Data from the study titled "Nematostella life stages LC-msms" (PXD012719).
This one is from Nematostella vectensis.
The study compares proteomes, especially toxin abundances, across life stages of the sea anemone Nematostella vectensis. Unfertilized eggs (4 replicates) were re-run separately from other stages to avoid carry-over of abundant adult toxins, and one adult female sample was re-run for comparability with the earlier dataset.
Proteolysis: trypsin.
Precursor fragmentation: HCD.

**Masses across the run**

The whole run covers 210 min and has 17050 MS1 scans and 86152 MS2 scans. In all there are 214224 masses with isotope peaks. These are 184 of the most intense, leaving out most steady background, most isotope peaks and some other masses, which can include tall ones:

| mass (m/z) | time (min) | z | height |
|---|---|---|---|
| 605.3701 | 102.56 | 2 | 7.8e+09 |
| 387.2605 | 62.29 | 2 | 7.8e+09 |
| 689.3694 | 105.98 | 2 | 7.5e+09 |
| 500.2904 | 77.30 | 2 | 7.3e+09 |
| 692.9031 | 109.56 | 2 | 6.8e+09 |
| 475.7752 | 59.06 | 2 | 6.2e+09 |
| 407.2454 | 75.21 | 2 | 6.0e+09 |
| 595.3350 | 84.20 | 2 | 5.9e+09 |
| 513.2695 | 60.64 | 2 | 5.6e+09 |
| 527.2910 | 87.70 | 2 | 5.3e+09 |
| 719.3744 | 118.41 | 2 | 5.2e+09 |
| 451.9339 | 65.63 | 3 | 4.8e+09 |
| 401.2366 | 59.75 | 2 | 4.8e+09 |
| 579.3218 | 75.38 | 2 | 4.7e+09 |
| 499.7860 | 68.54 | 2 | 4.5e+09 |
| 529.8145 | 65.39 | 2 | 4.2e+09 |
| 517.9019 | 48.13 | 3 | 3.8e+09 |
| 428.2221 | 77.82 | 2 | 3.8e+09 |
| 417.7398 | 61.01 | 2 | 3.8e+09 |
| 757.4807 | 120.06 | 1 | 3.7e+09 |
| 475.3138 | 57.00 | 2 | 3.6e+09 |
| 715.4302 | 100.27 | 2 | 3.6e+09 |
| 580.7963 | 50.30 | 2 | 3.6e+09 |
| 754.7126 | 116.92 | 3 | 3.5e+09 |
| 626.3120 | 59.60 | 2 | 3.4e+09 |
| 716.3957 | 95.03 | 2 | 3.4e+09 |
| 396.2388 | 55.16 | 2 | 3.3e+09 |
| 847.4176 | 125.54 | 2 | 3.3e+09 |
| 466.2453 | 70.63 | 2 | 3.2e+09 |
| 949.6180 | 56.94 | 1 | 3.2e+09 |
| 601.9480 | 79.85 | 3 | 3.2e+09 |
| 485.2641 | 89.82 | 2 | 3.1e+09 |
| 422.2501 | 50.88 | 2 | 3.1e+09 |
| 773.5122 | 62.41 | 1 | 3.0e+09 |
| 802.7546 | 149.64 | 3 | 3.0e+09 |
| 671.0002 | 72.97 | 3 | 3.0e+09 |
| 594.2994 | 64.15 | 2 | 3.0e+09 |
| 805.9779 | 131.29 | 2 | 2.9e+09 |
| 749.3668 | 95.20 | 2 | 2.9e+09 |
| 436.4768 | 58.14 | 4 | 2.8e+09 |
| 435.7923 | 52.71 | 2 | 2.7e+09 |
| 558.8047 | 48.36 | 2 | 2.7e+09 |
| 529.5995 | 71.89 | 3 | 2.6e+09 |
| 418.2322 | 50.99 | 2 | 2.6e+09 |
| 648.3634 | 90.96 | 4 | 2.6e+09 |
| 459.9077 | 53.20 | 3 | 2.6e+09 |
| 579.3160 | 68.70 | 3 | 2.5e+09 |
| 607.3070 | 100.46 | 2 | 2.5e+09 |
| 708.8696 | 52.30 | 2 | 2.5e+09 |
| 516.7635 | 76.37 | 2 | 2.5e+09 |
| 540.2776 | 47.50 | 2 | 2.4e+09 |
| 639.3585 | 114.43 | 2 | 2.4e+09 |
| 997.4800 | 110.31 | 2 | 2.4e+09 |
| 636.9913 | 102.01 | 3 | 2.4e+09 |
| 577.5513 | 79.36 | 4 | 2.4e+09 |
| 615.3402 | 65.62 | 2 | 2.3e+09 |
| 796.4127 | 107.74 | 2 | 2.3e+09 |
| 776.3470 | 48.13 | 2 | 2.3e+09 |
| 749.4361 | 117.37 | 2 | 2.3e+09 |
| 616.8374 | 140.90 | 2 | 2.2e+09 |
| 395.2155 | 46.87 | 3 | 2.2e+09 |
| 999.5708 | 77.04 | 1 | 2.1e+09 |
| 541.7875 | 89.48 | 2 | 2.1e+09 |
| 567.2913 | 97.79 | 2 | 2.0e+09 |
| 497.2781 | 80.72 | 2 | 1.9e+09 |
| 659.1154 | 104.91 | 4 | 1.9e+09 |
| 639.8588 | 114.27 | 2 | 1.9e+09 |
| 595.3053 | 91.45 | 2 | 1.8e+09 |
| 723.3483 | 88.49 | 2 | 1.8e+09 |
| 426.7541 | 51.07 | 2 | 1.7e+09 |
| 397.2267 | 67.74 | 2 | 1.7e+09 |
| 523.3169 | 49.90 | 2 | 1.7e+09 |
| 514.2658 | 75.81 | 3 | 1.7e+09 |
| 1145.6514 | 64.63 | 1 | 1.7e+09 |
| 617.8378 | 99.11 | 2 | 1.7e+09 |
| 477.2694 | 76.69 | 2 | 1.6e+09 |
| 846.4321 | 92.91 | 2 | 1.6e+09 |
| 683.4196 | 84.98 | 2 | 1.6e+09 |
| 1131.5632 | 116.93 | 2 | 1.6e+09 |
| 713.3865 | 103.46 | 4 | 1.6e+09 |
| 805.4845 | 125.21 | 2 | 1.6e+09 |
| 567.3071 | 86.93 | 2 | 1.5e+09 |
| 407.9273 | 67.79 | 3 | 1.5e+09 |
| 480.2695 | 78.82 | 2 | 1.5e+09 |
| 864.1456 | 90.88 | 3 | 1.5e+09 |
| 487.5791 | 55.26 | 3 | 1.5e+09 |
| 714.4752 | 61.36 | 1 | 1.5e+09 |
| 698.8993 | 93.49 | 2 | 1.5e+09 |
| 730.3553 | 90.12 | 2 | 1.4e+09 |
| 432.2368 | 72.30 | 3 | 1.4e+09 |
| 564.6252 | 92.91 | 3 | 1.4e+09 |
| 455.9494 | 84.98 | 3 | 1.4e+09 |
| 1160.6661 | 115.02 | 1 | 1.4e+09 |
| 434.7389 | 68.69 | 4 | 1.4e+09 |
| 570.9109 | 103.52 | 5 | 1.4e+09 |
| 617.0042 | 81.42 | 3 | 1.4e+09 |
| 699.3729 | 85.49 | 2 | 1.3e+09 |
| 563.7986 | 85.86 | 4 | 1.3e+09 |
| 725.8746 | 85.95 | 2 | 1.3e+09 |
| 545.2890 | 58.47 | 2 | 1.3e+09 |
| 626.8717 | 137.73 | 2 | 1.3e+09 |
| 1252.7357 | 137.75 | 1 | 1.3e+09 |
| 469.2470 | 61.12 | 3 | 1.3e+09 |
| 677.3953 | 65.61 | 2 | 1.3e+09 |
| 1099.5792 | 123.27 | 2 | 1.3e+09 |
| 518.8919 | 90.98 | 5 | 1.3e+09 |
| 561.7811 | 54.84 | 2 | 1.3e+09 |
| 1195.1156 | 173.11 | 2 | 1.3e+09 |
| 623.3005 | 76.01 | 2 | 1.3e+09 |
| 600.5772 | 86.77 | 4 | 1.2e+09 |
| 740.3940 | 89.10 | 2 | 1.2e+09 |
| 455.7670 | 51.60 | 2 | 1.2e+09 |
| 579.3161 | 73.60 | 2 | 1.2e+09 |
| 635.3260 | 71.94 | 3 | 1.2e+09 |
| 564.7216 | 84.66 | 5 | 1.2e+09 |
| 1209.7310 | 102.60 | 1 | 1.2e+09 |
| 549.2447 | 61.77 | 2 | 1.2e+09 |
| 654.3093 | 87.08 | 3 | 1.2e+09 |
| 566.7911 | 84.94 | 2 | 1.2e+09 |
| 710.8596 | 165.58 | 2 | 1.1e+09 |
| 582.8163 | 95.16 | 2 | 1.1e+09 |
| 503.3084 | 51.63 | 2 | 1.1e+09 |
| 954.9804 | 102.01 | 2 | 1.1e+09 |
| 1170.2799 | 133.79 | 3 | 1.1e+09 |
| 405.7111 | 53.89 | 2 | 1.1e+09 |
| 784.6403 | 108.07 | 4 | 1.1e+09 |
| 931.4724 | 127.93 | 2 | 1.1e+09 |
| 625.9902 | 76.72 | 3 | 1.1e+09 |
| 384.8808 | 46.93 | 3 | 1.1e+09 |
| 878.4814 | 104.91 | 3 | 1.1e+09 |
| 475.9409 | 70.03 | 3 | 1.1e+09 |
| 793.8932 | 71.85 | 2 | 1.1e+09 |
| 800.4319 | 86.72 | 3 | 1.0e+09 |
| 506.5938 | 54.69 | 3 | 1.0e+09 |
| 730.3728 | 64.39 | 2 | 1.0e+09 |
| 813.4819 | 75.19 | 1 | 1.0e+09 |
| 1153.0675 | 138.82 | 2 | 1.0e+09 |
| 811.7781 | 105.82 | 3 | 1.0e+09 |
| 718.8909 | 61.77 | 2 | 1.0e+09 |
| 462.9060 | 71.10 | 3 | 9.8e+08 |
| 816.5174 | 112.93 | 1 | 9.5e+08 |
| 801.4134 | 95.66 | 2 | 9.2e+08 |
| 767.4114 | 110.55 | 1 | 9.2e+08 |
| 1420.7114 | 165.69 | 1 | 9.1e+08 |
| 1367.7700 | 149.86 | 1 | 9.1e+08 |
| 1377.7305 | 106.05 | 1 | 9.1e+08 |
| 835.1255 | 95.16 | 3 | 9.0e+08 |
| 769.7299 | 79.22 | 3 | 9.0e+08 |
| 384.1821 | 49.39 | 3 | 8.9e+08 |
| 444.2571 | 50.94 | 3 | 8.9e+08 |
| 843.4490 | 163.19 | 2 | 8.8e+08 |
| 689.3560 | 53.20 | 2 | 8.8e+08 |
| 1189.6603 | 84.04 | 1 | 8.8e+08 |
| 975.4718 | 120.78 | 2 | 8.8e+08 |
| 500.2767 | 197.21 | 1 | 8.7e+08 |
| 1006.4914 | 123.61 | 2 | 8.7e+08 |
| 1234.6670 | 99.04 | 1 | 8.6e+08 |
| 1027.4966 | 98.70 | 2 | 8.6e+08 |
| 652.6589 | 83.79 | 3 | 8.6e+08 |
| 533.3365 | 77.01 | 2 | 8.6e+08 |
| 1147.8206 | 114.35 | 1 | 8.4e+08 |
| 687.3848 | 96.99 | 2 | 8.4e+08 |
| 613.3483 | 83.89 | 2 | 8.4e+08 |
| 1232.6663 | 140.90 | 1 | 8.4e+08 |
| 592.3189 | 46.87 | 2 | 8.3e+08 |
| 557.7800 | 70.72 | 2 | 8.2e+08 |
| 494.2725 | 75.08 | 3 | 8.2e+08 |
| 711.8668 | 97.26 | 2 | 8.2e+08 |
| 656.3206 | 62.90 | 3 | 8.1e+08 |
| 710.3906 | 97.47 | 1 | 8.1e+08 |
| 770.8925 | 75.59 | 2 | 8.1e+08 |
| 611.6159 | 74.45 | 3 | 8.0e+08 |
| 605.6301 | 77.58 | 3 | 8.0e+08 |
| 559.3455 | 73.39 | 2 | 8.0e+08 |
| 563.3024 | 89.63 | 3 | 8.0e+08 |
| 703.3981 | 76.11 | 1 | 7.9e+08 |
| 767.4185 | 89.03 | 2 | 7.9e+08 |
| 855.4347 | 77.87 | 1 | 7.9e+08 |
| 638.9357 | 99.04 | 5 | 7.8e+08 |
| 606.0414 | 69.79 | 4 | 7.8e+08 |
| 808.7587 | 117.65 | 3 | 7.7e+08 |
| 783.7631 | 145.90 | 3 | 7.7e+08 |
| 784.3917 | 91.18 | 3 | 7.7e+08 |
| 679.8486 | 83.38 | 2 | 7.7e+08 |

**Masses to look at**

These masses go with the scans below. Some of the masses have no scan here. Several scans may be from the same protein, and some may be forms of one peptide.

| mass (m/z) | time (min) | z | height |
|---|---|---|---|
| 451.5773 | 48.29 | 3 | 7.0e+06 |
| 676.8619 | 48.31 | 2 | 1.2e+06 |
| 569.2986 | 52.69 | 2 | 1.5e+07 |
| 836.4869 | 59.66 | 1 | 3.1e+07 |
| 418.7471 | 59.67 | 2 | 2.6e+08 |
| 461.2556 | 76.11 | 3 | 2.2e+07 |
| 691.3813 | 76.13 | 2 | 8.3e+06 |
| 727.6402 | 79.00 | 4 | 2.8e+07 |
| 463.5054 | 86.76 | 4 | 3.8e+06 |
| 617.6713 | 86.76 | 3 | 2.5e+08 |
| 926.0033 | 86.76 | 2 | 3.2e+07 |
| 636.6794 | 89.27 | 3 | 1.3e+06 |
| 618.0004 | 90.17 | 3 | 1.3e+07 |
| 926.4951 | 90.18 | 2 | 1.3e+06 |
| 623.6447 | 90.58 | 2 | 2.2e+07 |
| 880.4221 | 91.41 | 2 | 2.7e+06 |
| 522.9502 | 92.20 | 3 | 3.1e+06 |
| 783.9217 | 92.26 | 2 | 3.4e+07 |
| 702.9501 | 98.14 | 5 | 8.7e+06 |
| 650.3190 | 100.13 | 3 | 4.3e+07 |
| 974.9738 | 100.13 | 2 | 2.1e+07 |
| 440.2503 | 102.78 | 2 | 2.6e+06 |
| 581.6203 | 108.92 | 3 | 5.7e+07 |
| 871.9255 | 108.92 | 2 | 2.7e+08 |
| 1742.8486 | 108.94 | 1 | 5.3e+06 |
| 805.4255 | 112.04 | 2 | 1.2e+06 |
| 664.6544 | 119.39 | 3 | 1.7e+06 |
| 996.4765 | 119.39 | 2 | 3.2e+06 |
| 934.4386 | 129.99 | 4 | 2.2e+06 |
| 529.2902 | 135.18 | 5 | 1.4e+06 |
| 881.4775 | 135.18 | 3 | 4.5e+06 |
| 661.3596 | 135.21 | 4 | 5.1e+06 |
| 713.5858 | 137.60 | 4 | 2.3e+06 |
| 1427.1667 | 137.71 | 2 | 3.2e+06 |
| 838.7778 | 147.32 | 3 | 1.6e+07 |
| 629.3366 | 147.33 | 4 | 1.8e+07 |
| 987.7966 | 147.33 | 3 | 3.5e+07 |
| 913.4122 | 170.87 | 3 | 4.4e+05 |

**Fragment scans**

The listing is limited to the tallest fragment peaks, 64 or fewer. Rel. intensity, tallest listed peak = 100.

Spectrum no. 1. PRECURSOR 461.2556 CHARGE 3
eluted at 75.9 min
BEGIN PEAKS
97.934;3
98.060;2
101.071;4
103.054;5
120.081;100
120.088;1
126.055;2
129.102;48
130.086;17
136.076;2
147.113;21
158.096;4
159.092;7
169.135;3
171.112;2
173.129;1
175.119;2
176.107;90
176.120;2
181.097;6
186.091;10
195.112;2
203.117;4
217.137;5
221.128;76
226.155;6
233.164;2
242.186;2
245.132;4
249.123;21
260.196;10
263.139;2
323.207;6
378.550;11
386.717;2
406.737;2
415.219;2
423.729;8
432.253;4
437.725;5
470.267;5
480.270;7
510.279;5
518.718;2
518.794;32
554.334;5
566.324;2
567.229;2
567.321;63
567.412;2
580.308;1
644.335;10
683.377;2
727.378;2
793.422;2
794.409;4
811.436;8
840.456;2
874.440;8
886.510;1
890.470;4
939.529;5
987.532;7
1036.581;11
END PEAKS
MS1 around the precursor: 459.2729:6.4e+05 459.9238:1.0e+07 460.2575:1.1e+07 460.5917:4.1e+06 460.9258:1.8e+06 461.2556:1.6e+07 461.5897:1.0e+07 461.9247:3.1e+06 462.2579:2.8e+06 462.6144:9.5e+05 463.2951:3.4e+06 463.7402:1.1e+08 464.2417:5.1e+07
Fragment annotation: Imm-Q (101.071), Imm-F (120.081), y1-H2O (129.102), y1-NH3 (130.086), y1 (147.113), internal-PP (195.112), a2 (221.128), internal-PK (226.155), y2-H2O (242.186), b2 (249.123), y2 (260.196), internal-PPK (323.207), y9 3+ (378.550), y7 2+ (470.267), y8-NH3 2+ (510.279), y8 2+ (518.794), y4 (554.334), y9 2+ (567.321), internal-PPKQE (580.308), y5 (683.377), internal-PPKQEF (727.378), y6-H2O (793.422), y6-NH3 (794.409), y6 (811.436), y7 (939.529), y8 (1036.581)
Ranked matches: {"FTPPKQEFFLK": "high"}

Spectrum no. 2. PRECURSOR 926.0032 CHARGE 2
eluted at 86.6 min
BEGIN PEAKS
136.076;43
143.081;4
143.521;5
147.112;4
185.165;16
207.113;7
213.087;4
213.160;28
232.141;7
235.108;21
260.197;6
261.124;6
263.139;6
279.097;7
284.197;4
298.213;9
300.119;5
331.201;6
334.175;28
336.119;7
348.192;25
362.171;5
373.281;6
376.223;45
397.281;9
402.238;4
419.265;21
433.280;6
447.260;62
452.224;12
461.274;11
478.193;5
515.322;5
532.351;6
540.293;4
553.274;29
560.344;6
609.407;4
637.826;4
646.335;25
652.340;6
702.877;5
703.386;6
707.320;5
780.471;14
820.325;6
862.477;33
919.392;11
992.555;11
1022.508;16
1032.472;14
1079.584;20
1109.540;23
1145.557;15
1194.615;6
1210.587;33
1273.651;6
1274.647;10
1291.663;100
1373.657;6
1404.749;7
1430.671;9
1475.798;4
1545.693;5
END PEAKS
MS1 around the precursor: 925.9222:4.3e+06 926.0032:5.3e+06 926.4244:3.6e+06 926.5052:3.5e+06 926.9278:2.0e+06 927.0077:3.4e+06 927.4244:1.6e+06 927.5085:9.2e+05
Fragment annotation: Imm-Y (136.076), y1 (147.112), a2 (185.165), internal-YA-CO (207.113), internal-PD (213.087), b2 (213.160), internal-YA (235.108), y2 (260.197), internal-VY (263.139), internal-PDS (300.119), internal-VYA (334.175), internal-YAL (348.192), y3 (373.281), b3 (376.223), a4 (419.265), b4 (447.260), a5 (532.351), y10 2+ (540.293), b5 (560.344), y5 (609.407), y12-NH3 2+ (637.826), y12 2+ (646.335), y13 2+ (702.877), y7 (780.471), y9 (992.555), y10 (1079.584), y11 (1194.615), y12-H2O (1273.651), y12-NH3 (1274.647), y12 (1291.663), y13 (1404.749)
Ranked matches: {"IVYALPDSPDGNHVLLK": "high"}

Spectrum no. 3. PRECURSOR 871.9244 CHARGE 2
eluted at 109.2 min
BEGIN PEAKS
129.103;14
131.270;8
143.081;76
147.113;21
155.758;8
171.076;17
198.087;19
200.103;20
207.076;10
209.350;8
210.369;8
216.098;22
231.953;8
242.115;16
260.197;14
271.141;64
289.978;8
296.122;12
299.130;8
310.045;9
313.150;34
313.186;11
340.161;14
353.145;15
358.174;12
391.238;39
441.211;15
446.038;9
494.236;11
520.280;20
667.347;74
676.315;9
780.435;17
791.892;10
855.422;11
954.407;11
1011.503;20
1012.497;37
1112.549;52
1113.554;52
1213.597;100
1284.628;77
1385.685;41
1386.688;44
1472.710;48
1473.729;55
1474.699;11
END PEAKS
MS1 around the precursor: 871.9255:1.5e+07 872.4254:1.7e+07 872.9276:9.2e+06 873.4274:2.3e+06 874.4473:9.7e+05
Fragment annotation: y1-H2O (129.103), b2 (143.081), y1 (147.113), internal-QS-H2O (198.087), internal-AQ (200.103), internal-QS (216.098), y2 (260.197), b3 (271.141), b4-H2O (340.161), b4 (358.174), y3 (391.238), b5-H2O (441.211), y4 (520.280), y5 (667.347), y6 (780.435), y14-H2O 2+ (791.892), y8 (1011.503), y9 (1112.549), y9 M+1 (1113.554), y10 (1213.597), y11 (1284.628), y12 (1385.685), y12 M+1 (1386.688), y13 (1472.710)
Ranked matches: {"AAQSTATTC(cam)AIFEMLK": "high"}

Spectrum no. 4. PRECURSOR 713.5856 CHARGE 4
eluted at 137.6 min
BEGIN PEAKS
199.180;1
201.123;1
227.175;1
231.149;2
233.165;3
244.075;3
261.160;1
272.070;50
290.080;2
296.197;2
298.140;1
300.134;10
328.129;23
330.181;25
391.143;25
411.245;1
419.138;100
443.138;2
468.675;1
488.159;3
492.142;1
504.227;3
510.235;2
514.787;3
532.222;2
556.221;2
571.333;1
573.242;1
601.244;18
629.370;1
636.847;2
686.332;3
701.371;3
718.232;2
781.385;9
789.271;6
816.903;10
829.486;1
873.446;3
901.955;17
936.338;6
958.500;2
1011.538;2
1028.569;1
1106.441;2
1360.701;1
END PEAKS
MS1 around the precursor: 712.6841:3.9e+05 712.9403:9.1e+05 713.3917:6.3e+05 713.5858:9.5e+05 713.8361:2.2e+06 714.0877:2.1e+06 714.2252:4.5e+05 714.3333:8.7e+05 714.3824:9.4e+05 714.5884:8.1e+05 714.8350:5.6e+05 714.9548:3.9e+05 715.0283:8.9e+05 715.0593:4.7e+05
Fragment annotation: b2-H2O (272.070), b2 (290.080), internal-PEA (298.140), b4 (492.142), y8 2+ (514.787), y9 2+ (571.333), y10 2+ (636.847), y11 2+ (701.371), b6 (718.232), y12 2+ (781.385), b7 (789.271), y13 2+ (816.903), y14 2+ (873.446), y15 2+ (901.955), b8 (936.338), y16 2+ (958.500), y8-NH3 (1011.538), y8 (1028.569), b10 (1106.441)
Ranked matches: {"C(cam)ESDPEAFIGIAC(cam)EMIPLEVVC(cam)RR": "high"}

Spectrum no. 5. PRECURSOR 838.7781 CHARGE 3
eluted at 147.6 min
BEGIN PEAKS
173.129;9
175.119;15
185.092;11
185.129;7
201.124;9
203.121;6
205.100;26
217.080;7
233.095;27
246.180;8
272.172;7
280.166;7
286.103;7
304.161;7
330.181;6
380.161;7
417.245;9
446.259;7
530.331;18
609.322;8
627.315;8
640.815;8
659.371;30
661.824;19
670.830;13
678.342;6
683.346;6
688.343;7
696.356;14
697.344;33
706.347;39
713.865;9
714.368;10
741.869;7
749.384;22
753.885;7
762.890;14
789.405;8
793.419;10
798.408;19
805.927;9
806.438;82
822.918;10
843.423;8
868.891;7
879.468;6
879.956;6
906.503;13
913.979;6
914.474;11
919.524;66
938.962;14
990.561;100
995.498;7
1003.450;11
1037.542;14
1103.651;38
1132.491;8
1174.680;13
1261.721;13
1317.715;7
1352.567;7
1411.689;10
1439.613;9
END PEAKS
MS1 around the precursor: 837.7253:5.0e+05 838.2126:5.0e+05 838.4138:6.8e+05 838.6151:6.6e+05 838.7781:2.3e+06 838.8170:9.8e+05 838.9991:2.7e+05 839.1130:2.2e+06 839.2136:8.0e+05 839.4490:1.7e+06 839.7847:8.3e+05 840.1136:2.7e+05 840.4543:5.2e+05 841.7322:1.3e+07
Fragment annotation: y1 (175.119), internal-AI (185.129), internal-SE (217.080), y2 (304.161), y3 (417.245), y4 (530.331), b11 2+ (627.315), y5 (659.371), b12-H2O 2+ (661.824), b12 2+ (670.830), b13-H2O 2+ (697.344), b13 2+ (706.347), b14-H2O 2+ (753.885), b14 2+ (762.890), b7 (793.419), b15 2+ (798.408), y6 (806.438), b8 (906.503), y7 (919.524), y8 (990.561), b9 (1037.542), y9 (1103.651), y10 (1174.680), y11 (1261.721), b13 (1411.689)
Ranked matches: {"IGKHELDIMSESAIAIFEIIER": "high"}

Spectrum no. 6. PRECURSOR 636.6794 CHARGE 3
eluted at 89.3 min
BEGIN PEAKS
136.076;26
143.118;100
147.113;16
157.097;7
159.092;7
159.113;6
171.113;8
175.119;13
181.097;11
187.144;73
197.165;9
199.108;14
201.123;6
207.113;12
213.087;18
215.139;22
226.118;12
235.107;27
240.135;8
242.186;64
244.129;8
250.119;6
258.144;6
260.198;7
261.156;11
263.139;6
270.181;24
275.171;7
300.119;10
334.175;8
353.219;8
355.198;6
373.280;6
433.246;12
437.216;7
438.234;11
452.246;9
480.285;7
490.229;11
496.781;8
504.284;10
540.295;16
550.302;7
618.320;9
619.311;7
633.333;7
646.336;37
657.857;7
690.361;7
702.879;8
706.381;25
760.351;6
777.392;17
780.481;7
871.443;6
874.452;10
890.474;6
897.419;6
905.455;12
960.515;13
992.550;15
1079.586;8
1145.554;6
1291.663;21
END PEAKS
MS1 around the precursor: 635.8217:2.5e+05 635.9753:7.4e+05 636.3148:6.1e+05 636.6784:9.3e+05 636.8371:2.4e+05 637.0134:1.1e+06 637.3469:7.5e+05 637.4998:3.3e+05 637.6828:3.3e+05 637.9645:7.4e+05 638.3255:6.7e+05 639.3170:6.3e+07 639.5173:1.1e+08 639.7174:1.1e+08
Relative to scan 2, the neutral mass is about 57.02 Da heavier. Recurring here: that scan's y3, y7, y9, y10, y10 2+, y12, y12 2+ and y13 2+. Shifted by that mass: scan 2's b2 to 270.181, b3 to 433.246, b4 to 504.284.
Fragment annotation: Imm-Y (136.076), a1 (143.118), y1 (147.113), b1 (171.113), y3 2+ (187.144), internal-YA-CO (207.113), internal-PD (213.087), internal-YA (235.107), a2 (242.186), y2 (260.198), internal-VY (263.139), b2 (270.181), internal-PDS (300.119), internal-VYA (334.175), y3 (373.280), b3 (433.246), y9 2+ (496.781), b4 (504.284), y10 2+ (540.295), y12 2+ (646.336), y13 2+ (702.879), y7 (780.481), y9 (992.550), y10 (1079.586), y12 (1291.663)
Ranked matches: {"(cam)-IVYALPDSPDGNHVLLK": "fairly high"}

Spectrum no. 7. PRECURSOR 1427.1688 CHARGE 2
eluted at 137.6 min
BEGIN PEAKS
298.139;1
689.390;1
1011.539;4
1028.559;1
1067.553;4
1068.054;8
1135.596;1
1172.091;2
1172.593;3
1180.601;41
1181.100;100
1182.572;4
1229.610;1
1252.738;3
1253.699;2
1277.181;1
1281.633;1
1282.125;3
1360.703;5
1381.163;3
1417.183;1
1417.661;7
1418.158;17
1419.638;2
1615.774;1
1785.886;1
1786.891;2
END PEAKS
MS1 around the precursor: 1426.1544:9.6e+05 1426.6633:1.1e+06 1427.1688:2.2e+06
Fragment annotation: internal-PEA (298.139), y5 (689.390), y8-NH3 (1011.539), y8 (1028.559), y18 2+ (1067.553), y18 2+ M+1 (1068.054), y20-NH3 2+ (1172.091), y20-NH3 2+ M+1 (1172.593), y20 2+ (1180.601), y20 2+ M+1 (1181.100), y21-NH3 2+ (1229.610), y22 2+ (1281.633), y22 2+ M+1 (1282.125), p-NH3 2+ (1417.661), p-NH3 2+ M+1 (1418.158), y13-NH3 (1615.774), y15-NH3 (1785.886), y15-NH3 M+1 (1786.891)
Ranked matches: {"C(cam)ESDPEAFIGIAC(cam)EMIPLEVVC(cam)RR at M+2": "low"}

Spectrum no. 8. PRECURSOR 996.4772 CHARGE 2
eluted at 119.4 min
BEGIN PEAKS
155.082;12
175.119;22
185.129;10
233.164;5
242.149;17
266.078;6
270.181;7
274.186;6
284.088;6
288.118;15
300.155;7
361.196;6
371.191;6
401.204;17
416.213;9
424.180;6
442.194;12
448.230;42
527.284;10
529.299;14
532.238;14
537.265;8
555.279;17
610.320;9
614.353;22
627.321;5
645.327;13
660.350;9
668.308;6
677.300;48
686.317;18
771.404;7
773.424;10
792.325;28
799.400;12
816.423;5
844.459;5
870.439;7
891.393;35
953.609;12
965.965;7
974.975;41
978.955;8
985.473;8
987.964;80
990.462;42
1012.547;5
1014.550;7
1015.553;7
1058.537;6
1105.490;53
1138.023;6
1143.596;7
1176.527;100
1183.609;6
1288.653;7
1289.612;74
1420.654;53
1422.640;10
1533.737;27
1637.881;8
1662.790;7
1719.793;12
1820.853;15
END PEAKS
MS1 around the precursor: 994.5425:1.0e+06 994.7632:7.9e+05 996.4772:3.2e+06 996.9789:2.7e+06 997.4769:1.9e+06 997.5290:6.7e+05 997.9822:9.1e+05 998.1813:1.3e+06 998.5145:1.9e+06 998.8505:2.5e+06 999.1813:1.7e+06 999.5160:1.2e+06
Fragment annotation: y1 (175.119), internal-LA (185.129), internal-TGE (288.118), internal-GEL (300.155), y2 (361.196), internal-TGEL (401.204), b4-NH3 (442.194), y3 (448.230), b5-NH3 (555.279), y5 (677.300), b6-NH3 (686.317), y6 (792.325), b7-NH3 (799.400), b7 (816.423), b8-NH3 (870.439), y7 (891.393), b9-NH3 (985.473), p-NH3 2+ (987.964), y8 (990.462), y9 (1105.490), y10 (1176.527), b11-NH3 (1183.609), y11 (1289.612), y12 (1420.654), y13 (1533.737), y14 (1662.790), y15 (1719.793), y16 (1820.853)
Ranked matches: {"(carb)-KTGELMLADVVDNDSWR": "fairly high"}

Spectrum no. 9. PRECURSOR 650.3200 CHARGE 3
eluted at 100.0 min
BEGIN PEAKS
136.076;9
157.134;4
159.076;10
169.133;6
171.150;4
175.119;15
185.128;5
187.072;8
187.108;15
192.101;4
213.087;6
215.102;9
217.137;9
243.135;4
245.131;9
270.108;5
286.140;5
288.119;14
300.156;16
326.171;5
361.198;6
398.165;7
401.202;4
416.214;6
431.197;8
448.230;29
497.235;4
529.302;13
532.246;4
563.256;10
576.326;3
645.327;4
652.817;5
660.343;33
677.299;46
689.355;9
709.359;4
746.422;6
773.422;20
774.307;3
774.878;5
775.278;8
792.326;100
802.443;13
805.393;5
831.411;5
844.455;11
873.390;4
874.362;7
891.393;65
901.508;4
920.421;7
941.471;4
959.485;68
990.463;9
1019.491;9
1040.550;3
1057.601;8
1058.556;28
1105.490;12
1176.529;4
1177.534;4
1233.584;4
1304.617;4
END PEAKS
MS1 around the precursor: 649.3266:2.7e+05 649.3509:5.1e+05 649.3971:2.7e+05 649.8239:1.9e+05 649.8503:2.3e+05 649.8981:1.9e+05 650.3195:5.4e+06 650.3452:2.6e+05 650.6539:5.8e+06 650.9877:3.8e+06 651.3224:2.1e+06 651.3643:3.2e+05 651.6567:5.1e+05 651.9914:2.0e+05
Relative to scan 8, this peptide measures about 43.00 Da lighter. The peaks in common include scan 8's y2, y3, y5, y6, y7, y8, y9 and y10. Moved by the same mass: scan 8's b7 to 773.422.
Fragment annotation: internal-LA-CO (157.134), internal-TG (159.076), y1 (175.119), internal-LA (185.128), internal-GE (187.072), internal-DV-CO (187.108), internal-DV (215.102), internal-LM-CO (217.137), internal-EL (243.135), internal-LM (245.131), internal-TGE-H2O (270.108), internal-ADV (286.140), internal-TGE (288.119), internal-GEL (300.156), y2 (361.198), internal-TGEL (401.202), b4 (416.214), internal-GELM (431.197), y3 (448.230), b5 (529.302), y4 (563.256), b6 (660.343), y5 (677.299), b7 (773.422), y6 (792.326), b8 (844.455), y7-H2O (873.390), y7-NH3 (874.362), y7 (891.393), b9-H2O (941.471), b9 (959.485), y8 (990.463), b10-H2O (1040.550), b10 (1058.556), y9 (1105.490), y10 (1176.529), y10 M+1 (1177.534)
Ranked matches: {"KTGELMLADVVDNDSWR": "high"}

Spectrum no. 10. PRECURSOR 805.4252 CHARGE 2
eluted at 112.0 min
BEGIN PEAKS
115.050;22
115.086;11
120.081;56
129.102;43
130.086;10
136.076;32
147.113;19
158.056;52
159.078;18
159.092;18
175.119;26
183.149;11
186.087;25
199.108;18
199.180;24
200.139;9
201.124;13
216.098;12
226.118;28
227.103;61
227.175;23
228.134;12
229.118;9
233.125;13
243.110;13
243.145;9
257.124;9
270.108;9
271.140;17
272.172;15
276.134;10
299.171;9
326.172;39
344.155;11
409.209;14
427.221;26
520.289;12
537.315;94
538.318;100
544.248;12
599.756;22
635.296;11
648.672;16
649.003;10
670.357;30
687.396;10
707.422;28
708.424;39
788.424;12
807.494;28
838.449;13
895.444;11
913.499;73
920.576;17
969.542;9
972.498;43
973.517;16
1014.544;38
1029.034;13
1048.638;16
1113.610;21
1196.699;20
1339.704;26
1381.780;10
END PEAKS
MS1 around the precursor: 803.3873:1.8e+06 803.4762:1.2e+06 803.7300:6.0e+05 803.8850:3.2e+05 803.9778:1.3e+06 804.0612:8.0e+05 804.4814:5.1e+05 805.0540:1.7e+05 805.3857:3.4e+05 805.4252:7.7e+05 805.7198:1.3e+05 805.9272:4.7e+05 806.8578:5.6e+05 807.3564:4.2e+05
Fragment annotation: y1-H2O (129.102), y1-NH3 (130.086), y1 (147.113), b1 (158.056), a2 (243.145), b2 (271.140), internal-PEV (326.172), y12 2+ (670.357), y6 (687.396), y8 (913.499), y9 (1014.544), y10 (1113.610), y12 (1339.704)
Ranked matches: {"(carb)-NLPEVTPEALEQVK": "fairly high"}

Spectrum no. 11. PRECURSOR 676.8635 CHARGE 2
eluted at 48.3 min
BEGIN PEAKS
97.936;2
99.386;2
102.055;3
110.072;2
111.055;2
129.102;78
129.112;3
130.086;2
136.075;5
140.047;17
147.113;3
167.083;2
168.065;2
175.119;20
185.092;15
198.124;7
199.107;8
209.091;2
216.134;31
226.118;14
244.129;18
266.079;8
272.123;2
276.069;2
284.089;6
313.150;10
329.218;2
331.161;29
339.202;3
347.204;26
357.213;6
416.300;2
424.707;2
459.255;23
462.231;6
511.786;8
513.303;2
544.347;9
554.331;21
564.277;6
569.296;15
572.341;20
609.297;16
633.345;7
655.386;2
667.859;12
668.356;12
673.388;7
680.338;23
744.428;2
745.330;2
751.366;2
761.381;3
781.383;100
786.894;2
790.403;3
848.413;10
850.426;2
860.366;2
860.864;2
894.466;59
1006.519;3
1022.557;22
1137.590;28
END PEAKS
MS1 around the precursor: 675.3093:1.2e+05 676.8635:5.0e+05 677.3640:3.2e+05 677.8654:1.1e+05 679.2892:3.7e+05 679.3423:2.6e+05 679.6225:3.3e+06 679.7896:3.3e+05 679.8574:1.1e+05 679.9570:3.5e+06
Fragment annotation: Imm-R (129.112), y1 (175.119), b2-H2O (198.124), b2-NH3 (199.107), b2 (216.134), internal-KD (244.129), b3-H2O (313.150), b3 (331.161), y3 (347.204), internal-DKI (357.213), b4 (459.255), y4 (462.231), y9 2+ (511.786), a5 (544.347), b5-H2O (554.331), y10 2+ (569.296), b5 (572.341), y5 (609.297), y11 2+ (633.345), p-H2O 2+ (667.859), p-H2O 2+ M+1 (668.356), b6 (673.388), y6 (680.338), b7 (744.428), y7 (781.383), y8 (894.466), b9 (1006.519), y9 (1022.557), y10 (1137.590)
Ranked matches: {"SKDKITAFDATR": "high"}

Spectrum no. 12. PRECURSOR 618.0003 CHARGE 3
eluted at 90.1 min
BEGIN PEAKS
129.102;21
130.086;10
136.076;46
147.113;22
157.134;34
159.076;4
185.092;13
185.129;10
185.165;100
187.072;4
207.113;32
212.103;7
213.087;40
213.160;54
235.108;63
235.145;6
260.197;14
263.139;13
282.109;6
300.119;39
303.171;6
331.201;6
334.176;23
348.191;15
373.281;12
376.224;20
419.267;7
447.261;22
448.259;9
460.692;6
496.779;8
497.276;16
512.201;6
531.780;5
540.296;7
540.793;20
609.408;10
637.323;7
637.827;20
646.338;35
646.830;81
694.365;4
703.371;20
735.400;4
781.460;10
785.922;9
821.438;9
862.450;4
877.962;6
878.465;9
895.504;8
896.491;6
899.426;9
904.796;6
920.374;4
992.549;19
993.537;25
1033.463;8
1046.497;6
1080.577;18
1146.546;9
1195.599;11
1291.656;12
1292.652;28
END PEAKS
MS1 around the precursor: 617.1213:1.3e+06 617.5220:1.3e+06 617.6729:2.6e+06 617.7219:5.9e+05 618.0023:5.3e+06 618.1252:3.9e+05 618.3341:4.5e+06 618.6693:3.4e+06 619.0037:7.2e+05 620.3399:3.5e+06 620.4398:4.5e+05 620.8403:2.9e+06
Relative to scan 2, the neutral mass is about 0.99 Da heavier. Recurring here: that scan's b2, b3, b4, y1, y2, y3 and y5. Shifted by that mass, divided by the ion's charge: scan 2's y7 to 781.460, y9 to 993.537, y10 to 1080.577, y10 2+ to 540.793, y11 to 1195.599.
Fragment annotation: y1-H2O (129.102), y1-NH3 (130.086), Imm-Y (136.076), y1 (147.113), internal-AL-CO (157.134), internal-SP (185.092), internal-AL (185.129), a2 (185.165), internal-YA-CO (207.113), internal-PD (213.087), b2 (213.160), internal-YA (235.108), internal-VY-CO (235.145), y2 (260.197), internal-VY (263.139), internal-PDS-H2O (282.109), internal-PDS (300.119), internal-VYA (334.176), internal-YAL (348.191), y3 (373.281), b3 (376.224), a4 (419.267), b4 (447.261), y9 2+ (497.276), internal-PDSPD (512.201), y10-H2O 2+ (531.780), y10 2+ (540.793), y5 (609.408), y12-H2O 2+ (637.827), y12 2+ (646.830), y13-H2O 2+ (694.365), y13 2+ (703.371), y7 (781.460), y8 (896.491), y9 (993.537), y10 (1080.577), y11 (1195.599), y12 (1292.652)
Ranked matches: {"IVYALPDSPDGN(deam)HVLLK": "fairly high"}

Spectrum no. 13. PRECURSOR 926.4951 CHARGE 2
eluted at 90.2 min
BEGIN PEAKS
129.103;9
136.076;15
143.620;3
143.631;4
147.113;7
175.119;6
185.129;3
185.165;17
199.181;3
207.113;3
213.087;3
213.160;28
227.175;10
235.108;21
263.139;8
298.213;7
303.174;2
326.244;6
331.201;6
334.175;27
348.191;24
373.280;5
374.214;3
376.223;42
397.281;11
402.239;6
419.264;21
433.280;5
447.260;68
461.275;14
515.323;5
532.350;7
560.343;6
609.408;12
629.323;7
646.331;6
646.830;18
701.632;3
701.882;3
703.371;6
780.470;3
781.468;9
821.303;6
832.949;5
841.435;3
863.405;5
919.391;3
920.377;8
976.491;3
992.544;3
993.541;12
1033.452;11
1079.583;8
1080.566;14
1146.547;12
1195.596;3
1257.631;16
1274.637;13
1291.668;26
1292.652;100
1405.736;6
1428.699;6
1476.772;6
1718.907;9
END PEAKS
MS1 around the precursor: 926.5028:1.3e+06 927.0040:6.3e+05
The same neutral mass as scan 12, at another charge and at about the same time. The peaks in common include that scan's y5, y7, y9, y10, y11, y12, y12 2+ and y13 2+.
Fragment annotation: y1-H2O (129.103), Imm-Y (136.076), y1 (147.113), internal-AL (185.129), a2 (185.165), internal-LL-CO (199.181), internal-YA-CO (207.113), internal-PD (213.087), b2 (213.160), internal-LL (227.175), internal-YA (235.108), internal-VY (263.139), internal-VLL (326.244), internal-VYA (334.175), internal-YAL (348.191), y3 (373.280), b3 (376.223), a4 (419.264), b4 (447.260), a5 (532.350), b5 (560.343), y5 (609.408), y12 2+ (646.830), y13 2+ (703.371), y7 (781.468), b8-H2O (841.435), y9 (993.541), y10 (1080.566), y11 (1195.596), y12-H2O (1274.637), y12 (1292.652), y13 (1405.736), y14 (1476.772)
Ranked matches: {"IVYALPDSPDGN(deam)HVLLK": "fairly high"}

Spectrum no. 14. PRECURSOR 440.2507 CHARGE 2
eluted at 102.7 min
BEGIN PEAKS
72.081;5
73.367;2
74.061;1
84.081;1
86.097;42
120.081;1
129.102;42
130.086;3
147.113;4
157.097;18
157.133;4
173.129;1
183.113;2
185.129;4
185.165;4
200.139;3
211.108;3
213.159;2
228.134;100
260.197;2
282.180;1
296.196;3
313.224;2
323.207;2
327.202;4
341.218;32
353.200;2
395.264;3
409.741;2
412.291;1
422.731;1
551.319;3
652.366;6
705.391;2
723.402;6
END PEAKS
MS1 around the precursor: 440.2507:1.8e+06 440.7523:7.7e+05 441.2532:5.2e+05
Fragment annotation: Imm-T (74.061), Imm-K-NH3 (84.081), Imm-L/I (86.097), Imm-F (120.081), a1 (129.102), y1-NH3 (130.086), y1 (147.113), b1 (157.097), a2 (200.139), b2 (228.134), y2 (260.197), y7-H2O 2+ (353.200), y5 (551.319), y6 (652.366), y7-H2O (705.391), y7 (723.402)
Ranked matches: {"(carb)-IATGSFLK": "fairly high"}

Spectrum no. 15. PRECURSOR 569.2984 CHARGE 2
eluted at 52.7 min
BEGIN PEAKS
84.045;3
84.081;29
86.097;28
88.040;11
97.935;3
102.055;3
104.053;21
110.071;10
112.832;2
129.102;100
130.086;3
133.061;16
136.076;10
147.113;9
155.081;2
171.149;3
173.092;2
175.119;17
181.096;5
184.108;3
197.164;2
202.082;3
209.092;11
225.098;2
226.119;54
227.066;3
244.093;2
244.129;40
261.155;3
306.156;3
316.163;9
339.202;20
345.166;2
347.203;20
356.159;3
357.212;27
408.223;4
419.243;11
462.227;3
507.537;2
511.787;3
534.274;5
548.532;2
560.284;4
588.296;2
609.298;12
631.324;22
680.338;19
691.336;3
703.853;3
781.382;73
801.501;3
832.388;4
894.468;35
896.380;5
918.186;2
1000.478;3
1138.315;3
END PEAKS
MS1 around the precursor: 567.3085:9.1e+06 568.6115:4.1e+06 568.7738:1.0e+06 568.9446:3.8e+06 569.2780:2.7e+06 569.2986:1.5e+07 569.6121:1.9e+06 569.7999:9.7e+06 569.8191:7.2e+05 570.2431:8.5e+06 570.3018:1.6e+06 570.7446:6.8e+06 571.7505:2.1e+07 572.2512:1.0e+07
Compared with scan 11, this peptide measures about 215.13 Da lighter. Recurring here: that scan's y1, y3, y4, y5, y6, y7, y8 and y9 2+. Shifted by that mass: that scan's b4 to 244.129 (b2 here), b5 to 357.212 (b3 here).
Fragment annotation: Imm-K-NH3 (84.081), Imm-L/I (86.097), a1 (88.040), internal-TA-H2O (155.081), internal-TA (173.092), y1 (175.119), b2-H2O (226.119), b2 (244.129), b3-H2O (339.202), y3 (347.203), b3 (357.212), y4 (462.227), y9 2+ (511.787), y5 (609.298), y6 (680.338), y7 (781.382), y8 (894.468)
Ranked matches: {"DKITAFDATR": "high"}

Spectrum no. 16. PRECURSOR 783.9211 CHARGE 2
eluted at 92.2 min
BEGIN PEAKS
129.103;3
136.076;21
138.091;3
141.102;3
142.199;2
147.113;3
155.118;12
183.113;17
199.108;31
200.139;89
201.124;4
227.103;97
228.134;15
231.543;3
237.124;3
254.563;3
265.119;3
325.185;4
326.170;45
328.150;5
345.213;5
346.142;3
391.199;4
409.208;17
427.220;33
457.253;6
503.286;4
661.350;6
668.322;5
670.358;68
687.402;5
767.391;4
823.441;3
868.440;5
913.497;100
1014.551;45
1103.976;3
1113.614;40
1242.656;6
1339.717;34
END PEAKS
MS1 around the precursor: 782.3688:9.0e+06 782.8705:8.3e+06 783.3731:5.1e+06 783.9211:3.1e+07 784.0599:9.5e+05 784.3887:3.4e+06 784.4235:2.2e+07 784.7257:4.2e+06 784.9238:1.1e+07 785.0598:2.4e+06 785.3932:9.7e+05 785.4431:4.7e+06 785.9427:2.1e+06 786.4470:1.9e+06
Against scan 10, the neutral mass is about 43.01 Da lighter. Shared peaks include that scan's y1, y6, y8, y9, y10, y12 and y12 2+. Moved by the same mass: that scan's b2 to 228.134.
Fragment annotation: y1-H2O (129.103), y1 (147.113), internal-VT-H2O (183.113), internal-TP (199.108), a2 (200.139), internal-VT (201.124), internal-PE (227.103), b2 (228.134), b3 (325.185), internal-PEV (326.170), internal-TPE (328.150), internal-PEVT (427.220), y8 2+ (457.253), y4 (503.286), y12-H2O 2+ (661.350), internal-PEALEQ (668.322), y12 2+ (670.358), y6 (687.402), y8 (913.497), y9 (1014.551), y10 (1113.614), y11 (1242.656), y12 (1339.717)
Ranked matches: {"NLPEVTPEALEQVK": "high"}

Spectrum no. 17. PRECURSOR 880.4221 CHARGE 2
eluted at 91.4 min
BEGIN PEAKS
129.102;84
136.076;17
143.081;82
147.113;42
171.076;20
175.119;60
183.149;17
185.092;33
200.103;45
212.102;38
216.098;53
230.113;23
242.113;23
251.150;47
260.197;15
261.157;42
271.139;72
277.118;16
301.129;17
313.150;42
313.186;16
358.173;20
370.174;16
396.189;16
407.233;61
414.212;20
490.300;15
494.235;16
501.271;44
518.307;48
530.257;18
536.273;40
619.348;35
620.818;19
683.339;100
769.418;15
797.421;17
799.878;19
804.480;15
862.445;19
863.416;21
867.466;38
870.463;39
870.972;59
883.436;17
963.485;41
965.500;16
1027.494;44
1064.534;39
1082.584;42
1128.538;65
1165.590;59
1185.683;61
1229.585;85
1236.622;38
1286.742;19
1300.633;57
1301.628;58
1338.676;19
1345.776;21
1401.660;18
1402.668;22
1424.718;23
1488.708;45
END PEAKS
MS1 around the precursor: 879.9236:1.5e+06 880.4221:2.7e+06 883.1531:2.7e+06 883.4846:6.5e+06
Fragment annotation: y1-H2O (129.102), b2 (143.081), y1 (147.113), y2 (260.197), b3 (271.139), b4 (358.173), y3 (407.233), b6 (530.257), y4 (536.273), y5-CH4SO (619.348), y5 (683.339), y14-H2O 2+ (799.878), y7 (867.466), y8 (1027.494), y9 (1128.538), y10-CH4SO (1165.590), y10 (1229.585), y11-CH4SO (1236.622), y11 (1300.633), y11 M+1 (1301.628), y12 (1401.660), y12 M+1 (1402.668), y13 (1488.708)
Ranked matches: {"AAQSTATTC(cam)AIFEM(ox)LK at M+1": "high"}

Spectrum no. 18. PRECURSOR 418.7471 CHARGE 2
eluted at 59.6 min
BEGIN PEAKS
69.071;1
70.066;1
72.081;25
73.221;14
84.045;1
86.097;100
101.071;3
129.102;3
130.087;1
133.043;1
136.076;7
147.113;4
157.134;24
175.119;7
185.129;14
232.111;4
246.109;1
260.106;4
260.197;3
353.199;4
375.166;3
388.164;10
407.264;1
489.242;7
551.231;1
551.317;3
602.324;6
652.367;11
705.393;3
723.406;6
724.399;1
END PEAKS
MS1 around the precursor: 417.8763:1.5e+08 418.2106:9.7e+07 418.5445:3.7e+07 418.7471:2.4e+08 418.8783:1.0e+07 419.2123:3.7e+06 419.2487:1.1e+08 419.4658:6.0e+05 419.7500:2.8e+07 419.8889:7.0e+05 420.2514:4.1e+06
Relative to scan 14, this peptide measures about 43.01 Da lighter. Recurring here: scan 14's y1, y2, y5, y6 and y7. Moved by the same mass: that scan's b2 to 185.129.
Fragment annotation: Imm-L/I (86.097), y1-H2O (129.102), y1-NH3 (130.087), y1 (147.113), a2 (157.134), b2 (185.129), internal-TGS (246.109), y2 (260.197), y7-H2O 2+ (353.199), y3 (407.264), y5 (551.317), y6 (652.367), y7-H2O (705.393), y7 (723.406)
Ranked matches: {"IATGSFLK": "high"}

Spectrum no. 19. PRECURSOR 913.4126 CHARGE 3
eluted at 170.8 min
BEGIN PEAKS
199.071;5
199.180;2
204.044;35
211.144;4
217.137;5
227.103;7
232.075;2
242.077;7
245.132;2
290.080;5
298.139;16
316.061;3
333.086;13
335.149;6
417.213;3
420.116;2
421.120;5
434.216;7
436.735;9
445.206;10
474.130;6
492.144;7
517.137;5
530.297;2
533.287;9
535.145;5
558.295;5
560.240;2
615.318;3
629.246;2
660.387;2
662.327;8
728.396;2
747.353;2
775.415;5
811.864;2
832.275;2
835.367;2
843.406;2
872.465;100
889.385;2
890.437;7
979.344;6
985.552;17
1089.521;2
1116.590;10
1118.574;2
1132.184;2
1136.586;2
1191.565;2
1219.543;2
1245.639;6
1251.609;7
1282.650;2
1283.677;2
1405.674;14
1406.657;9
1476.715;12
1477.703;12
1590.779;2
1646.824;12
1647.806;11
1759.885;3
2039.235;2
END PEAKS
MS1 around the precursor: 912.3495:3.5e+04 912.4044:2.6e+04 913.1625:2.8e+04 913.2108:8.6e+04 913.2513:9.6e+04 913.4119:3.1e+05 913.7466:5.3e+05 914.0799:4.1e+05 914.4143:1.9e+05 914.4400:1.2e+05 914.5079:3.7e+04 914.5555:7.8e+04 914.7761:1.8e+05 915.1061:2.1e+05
Fragment annotation: b1 (204.044), internal-IP (211.144), internal-MI-CO (217.137), internal-PE (227.103), internal-AC(cam) (232.075), internal-MI (245.132), internal-C(cam)E (290.080), internal-PEA (298.139), b2 (333.086), y2 (335.149), b3 (420.116), internal-C(cam)EM (421.120), y3 (434.216), y7 2+ (436.735), internal-PEAF (445.206), b4-H2O (517.137), y4 (533.287), b4 (535.145), internal-PEAFI (558.295), y5 (662.327), y6 (775.415), b7 (832.275), y7 (872.465), b8 (979.344), y8 (985.552), y9 (1116.590), y10 (1245.639), y11 (1405.674), y12 (1476.715), y14 (1646.824), y15 (1759.885)
Ranked matches: {"(carb)-C(cam)ESDPEAFIGIAC(cam)EMIPLEVVC(cam)R": "fairly high"}

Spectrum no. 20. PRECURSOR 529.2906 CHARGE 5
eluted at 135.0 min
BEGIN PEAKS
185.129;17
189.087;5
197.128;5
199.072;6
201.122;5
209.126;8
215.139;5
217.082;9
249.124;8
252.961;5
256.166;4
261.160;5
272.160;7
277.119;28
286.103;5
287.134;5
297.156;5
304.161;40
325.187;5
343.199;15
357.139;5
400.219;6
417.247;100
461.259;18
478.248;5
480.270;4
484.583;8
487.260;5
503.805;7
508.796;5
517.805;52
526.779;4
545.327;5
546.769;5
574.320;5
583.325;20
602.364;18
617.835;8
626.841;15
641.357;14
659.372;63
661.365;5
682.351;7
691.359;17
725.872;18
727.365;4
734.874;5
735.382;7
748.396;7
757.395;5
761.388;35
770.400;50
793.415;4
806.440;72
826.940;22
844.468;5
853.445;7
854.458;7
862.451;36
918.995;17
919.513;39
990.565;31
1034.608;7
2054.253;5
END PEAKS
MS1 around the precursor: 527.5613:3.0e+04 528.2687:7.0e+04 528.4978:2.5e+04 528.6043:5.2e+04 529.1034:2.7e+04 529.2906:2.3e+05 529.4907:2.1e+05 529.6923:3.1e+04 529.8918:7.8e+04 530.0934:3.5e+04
Relative to scan 5, this peptide measures about 128.10 Da heavier. Shared peaks include scan 5's y2, y3, y5, y6, y7 and y8. Shifted by that mass, divided by the ion's charge: scan 5's b8 to 1034.608 (b9 here), b11 2+ to 691.359 (b12 2+ here), b12 2+ to 734.874 (b13 2+ here), b13 2+ to 770.400 (b14 2+ here), b14 2+ to 826.940 (b15 2+ here).
Fragment annotation: internal-AI (185.129), internal-SE-CO (189.087), internal-SE-H2O (199.072), y3 2+ (209.126), internal-SE (217.082), internal-FE-CO (249.124), internal-AIA (256.166), internal-IF (261.160), internal-SAI (272.160), internal-FE (277.119), y2-NH3 (287.134), y2 (304.161), internal-SAIA (343.199), y3-NH3 (400.219), y3 (417.247), b8 2+ (461.259), b9-H2O 2+ (508.796), b9 2+ (517.805), b10-H2O 2+ (574.320), b10 2+ (583.325), b11-H2O 2+ (617.835), b11 2+ (626.841), y5-H2O (641.357), y5 (659.372), p 4+ (661.365), b12-H2O 2+ (682.351), b12 2+ (691.359), b13-H2O 2+ (725.872), b13 2+ (734.874), b13 2+ M+1 (735.382), b14-H2O 2+ (761.388), b14 2+ (770.400), y6 (806.440), b15 2+ (826.940), b16-H2O 2+ (853.445), b16 2+ (862.451), b17 2+ (918.995), y7 (919.513), y8 (990.565), b9 (1034.608)
Ranked matches: {"KIGKHELDIMSESAIAIFEIIER": "high"}

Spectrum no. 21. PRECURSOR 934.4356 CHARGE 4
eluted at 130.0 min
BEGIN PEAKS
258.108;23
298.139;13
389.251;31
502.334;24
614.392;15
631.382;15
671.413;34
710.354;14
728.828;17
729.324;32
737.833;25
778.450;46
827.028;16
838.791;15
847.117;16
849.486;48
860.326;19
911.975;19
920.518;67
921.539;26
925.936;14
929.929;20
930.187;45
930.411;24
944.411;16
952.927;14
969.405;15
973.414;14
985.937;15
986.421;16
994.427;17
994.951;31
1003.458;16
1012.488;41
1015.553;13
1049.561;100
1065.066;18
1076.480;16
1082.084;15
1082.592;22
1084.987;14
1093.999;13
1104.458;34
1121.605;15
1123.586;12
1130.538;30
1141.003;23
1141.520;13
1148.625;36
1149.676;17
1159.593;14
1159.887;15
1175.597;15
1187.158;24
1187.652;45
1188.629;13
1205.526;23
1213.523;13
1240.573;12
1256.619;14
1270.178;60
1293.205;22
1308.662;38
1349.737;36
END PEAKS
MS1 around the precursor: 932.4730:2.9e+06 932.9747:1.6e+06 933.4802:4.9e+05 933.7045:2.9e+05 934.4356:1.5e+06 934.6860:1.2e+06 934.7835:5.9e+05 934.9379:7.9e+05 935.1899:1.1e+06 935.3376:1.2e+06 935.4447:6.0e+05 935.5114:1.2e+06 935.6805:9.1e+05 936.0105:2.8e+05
Fragment annotation: b2 (258.108), y4 (389.251), y5 (502.334), y6 (631.382), y13-NH3 2+ (710.354), b12-H2O 2+ (728.828), b12-NH3 2+ (729.324), b12 2+ (737.833), y7 (778.450), y8 (849.486), y9 (920.518), p-NH3 4+ (929.929), p-NH3 4+ M+1 (930.187), b15-NH3 2+ (944.411), b15 2+ (952.927), b16-NH3 2+ (994.951), b16 2+ (1003.458), y10 (1049.561), b17-NH3 2+ (1076.480), b17 2+ (1084.987), y19 2+ (1130.538), b18-NH3 2+ (1141.003), y11 (1148.625), y12 (1308.662)
Ranked matches: {"QEFFLKDDAQHDPFWTYEQC(cam)VEAAFEIGGKK at M+1": "fairly high"}

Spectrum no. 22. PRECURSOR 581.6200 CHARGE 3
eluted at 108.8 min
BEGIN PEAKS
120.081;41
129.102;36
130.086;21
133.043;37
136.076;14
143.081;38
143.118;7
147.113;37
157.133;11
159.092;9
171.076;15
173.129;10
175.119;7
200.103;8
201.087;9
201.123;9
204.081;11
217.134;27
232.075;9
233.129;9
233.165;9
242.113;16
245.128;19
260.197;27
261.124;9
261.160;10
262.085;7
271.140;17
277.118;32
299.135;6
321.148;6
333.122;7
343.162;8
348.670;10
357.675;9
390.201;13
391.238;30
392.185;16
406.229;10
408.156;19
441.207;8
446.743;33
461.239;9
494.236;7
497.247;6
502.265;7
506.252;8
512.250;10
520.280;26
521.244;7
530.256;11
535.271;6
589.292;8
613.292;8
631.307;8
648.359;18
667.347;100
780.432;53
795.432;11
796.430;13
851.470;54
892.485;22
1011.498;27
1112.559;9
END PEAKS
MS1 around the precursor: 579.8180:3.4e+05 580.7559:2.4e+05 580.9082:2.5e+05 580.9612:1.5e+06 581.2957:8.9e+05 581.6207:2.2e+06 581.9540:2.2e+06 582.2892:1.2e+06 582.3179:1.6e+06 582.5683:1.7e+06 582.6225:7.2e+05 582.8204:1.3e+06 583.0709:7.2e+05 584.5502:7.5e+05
The same neutral mass as scan 3, in a different charge state and at about the same time. Shared peaks include that scan's b3, y1, y2, y3, y4, y5, y6 and y8.
Fragment annotation: Imm-F (120.081), y1-H2O (129.102), y1-NH3 (130.086), Imm-C(cam) (133.043), b2 (143.081), y1 (147.113), internal-AQ (200.103), internal-C(cam)A-CO (204.081), internal-C(cam)A (232.075), internal-IF-CO (233.165), y2 (260.197), internal-IF (261.160), internal-TC(cam) (262.085), b3 (271.140), internal-FE (277.118), internal-TC(cam)A (333.122), internal-IFE (390.201), y3 (391.238), internal-FEM (408.156), b5-H2O (441.207), internal-AIFE (461.239), y8-H2O 2+ (497.247), y4-H2O (502.265), y8 2+ (506.252), b6-H2O (512.250), y4 (520.280), internal-IFEM (521.244), b6 (530.256), b7-H2O (613.292), b7 (631.307), y5 (667.347), y6 (780.432), y7 (851.470), y8 (1011.498)
Ranked matches: {"AAQSTATTC(cam)AIFEMLK": "high"}

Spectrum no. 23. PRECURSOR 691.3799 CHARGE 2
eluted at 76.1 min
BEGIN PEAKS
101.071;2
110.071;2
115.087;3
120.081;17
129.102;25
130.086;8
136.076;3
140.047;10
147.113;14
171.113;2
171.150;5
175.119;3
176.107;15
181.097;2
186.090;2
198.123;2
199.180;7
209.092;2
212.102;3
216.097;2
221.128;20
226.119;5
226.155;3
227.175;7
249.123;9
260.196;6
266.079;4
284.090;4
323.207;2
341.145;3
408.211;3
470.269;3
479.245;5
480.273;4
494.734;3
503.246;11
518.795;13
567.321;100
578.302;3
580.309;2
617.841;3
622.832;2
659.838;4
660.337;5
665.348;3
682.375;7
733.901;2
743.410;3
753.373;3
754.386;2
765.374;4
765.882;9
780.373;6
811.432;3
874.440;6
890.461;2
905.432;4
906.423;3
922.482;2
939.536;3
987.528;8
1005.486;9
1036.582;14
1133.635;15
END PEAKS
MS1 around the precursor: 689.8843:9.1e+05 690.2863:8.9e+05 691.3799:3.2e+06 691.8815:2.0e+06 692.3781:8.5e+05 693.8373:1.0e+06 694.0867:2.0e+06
The same neutral mass as scan 1, at another charge and at about the same time. The peaks in common include scan 1's y1, y2, y6, y7, y7 2+, y8, y8 2+ and y9 2+.
Fragment annotation: Imm-Q (101.071), Imm-F (120.081), y1-H2O (129.102), y1-NH3 (130.086), y1 (147.113), a2 (221.128), internal-PK (226.155), b2 (249.123), y2 (260.196), internal-PPK (323.207), y7 2+ (470.269), b8-H2O 2+ (479.245), y8 2+ (518.795), y9 2+ (567.321), internal-PPKQE (580.309), y10 2+ (617.841), p-H2O 2+ (682.375), y6 (811.432), y7 (939.536), y8 (1036.582), y9 (1133.635)
Ranked matches: {"FTPPKQEFFLK": "high"}

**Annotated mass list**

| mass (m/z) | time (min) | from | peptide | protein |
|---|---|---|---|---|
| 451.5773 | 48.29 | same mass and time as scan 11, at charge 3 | SKDKITAFDATR | PurE domain-containing protein (A7T273) |
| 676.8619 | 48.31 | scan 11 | SKDKITAFDATR | PurE domain-containing protein (A7T273) |
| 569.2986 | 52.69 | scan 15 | DKITAFDATR | PurE domain-containing protein (A7T273) |
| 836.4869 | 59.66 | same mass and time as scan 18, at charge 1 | IATGSFLK | PurE domain-containing protein (A7T273) |
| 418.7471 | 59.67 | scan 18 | IATGSFLK | PurE domain-containing protein (A7T273) |
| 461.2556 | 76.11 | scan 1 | FTPPKQEFFLK | PurE domain-containing protein (A7T273) |
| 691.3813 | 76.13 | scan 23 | FTPPKQEFFLK | PurE domain-containing protein (A7T273) |
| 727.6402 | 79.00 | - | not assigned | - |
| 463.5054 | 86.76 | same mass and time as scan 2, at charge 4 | IVYALPDSPDGNHVLLK | PurE domain-containing protein (A7T273) |
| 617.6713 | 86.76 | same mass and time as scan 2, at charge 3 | IVYALPDSPDGNHVLLK | PurE domain-containing protein (A7T273) |
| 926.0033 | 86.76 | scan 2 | IVYALPDSPDGNHVLLK | PurE domain-containing protein (A7T273) |
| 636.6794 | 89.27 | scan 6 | (cam)-IVYALPDSPDGNHVLLK | PurE domain-containing protein (A7T273) |
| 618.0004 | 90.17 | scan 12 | IVYALPDSPDGN(deam)HVLLK | PurE domain-containing protein (A7T273) |
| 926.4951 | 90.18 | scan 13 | IVYALPDSPDGN(deam)HVLLK | PurE domain-containing protein (A7T273) |
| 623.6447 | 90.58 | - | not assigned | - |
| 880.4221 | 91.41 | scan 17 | AAQSTATTC(cam)AIFEM(ox)LK at M+1 | PurE domain-containing protein (A7T273) |
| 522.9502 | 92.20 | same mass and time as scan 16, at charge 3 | NLPEVTPEALEQVK | PurE domain-containing protein (A7T273) |
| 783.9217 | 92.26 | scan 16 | NLPEVTPEALEQVK | PurE domain-containing protein (A7T273) |
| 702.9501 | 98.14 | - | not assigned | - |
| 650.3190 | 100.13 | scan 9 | KTGELMLADVVDNDSWR | PurE domain-containing protein (A7T273) |
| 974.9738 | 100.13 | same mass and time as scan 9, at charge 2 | KTGELMLADVVDNDSWR | PurE domain-containing protein (A7T273) |
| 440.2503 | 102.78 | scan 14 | (carb)-IATGSFLK | PurE domain-containing protein (A7T273) |
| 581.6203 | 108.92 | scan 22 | AAQSTATTC(cam)AIFEMLK | PurE domain-containing protein (A7T273) |
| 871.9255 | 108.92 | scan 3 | AAQSTATTC(cam)AIFEMLK | PurE domain-containing protein (A7T273) |
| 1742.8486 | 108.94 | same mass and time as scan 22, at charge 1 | AAQSTATTC(cam)AIFEMLK | PurE domain-containing protein (A7T273) |
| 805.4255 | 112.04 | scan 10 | (carb)-NLPEVTPEALEQVK | PurE domain-containing protein (A7T273) |
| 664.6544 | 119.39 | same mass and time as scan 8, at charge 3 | (carb)-KTGELMLADVVDNDSWR | PurE domain-containing protein (A7T273) |
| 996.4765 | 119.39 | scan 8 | (carb)-KTGELMLADVVDNDSWR | PurE domain-containing protein (A7T273) |
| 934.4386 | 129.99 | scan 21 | QEFFLKDDAQHDPFWTYEQC(cam)VEAAFEIGGKK at M+1 | PurE domain-containing protein (A7T273) |
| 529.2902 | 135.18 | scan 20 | KIGKHELDIMSESAIAIFEIIER | PurE domain-containing protein (A7T273) |
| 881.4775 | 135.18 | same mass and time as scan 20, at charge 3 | KIGKHELDIMSESAIAIFEIIER | PurE domain-containing protein (A7T273) |
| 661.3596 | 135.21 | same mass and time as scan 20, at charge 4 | KIGKHELDIMSESAIAIFEIIER | PurE domain-containing protein (A7T273) |
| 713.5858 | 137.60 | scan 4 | C(cam)ESDPEAFIGIAC(cam)EMIPLEVVC(cam)RR | PurE domain-containing protein (A7T273) |
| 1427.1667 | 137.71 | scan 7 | C(cam)ESDPEAFIGIAC(cam)EMIPLEVVC(cam)RR at M+2 (uncertain) | PurE domain-containing protein (A7T273), if the peptide is right |
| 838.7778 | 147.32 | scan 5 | IGKHELDIMSESAIAIFEIIER | PurE domain-containing protein (A7T273) |
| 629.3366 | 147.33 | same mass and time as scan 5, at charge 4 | IGKHELDIMSESAIAIFEIIER | PurE domain-containing protein (A7T273) |
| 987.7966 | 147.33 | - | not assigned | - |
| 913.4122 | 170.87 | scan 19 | (carb)-C(cam)ESDPEAFIGIAC(cam)EMIPLEVVC(cam)R | PurE domain-containing protein (A7T273) |

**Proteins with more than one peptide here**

- Scans 1, 2, 3, 4, 5, 6, 8, 9, 10, 11, 12, 13, 14, 15, 16, 17, 18, 19, 20, 21, 22 and 23: 13 peptides of PurE domain-containing protein (NEMVEDRAFT_v1g142804, A7T273). These scans cover residues 14-42, 50-65, 77-108, 119-176, 197-213 and 231-244 of its 421 residues. Scan 7 may belong here too.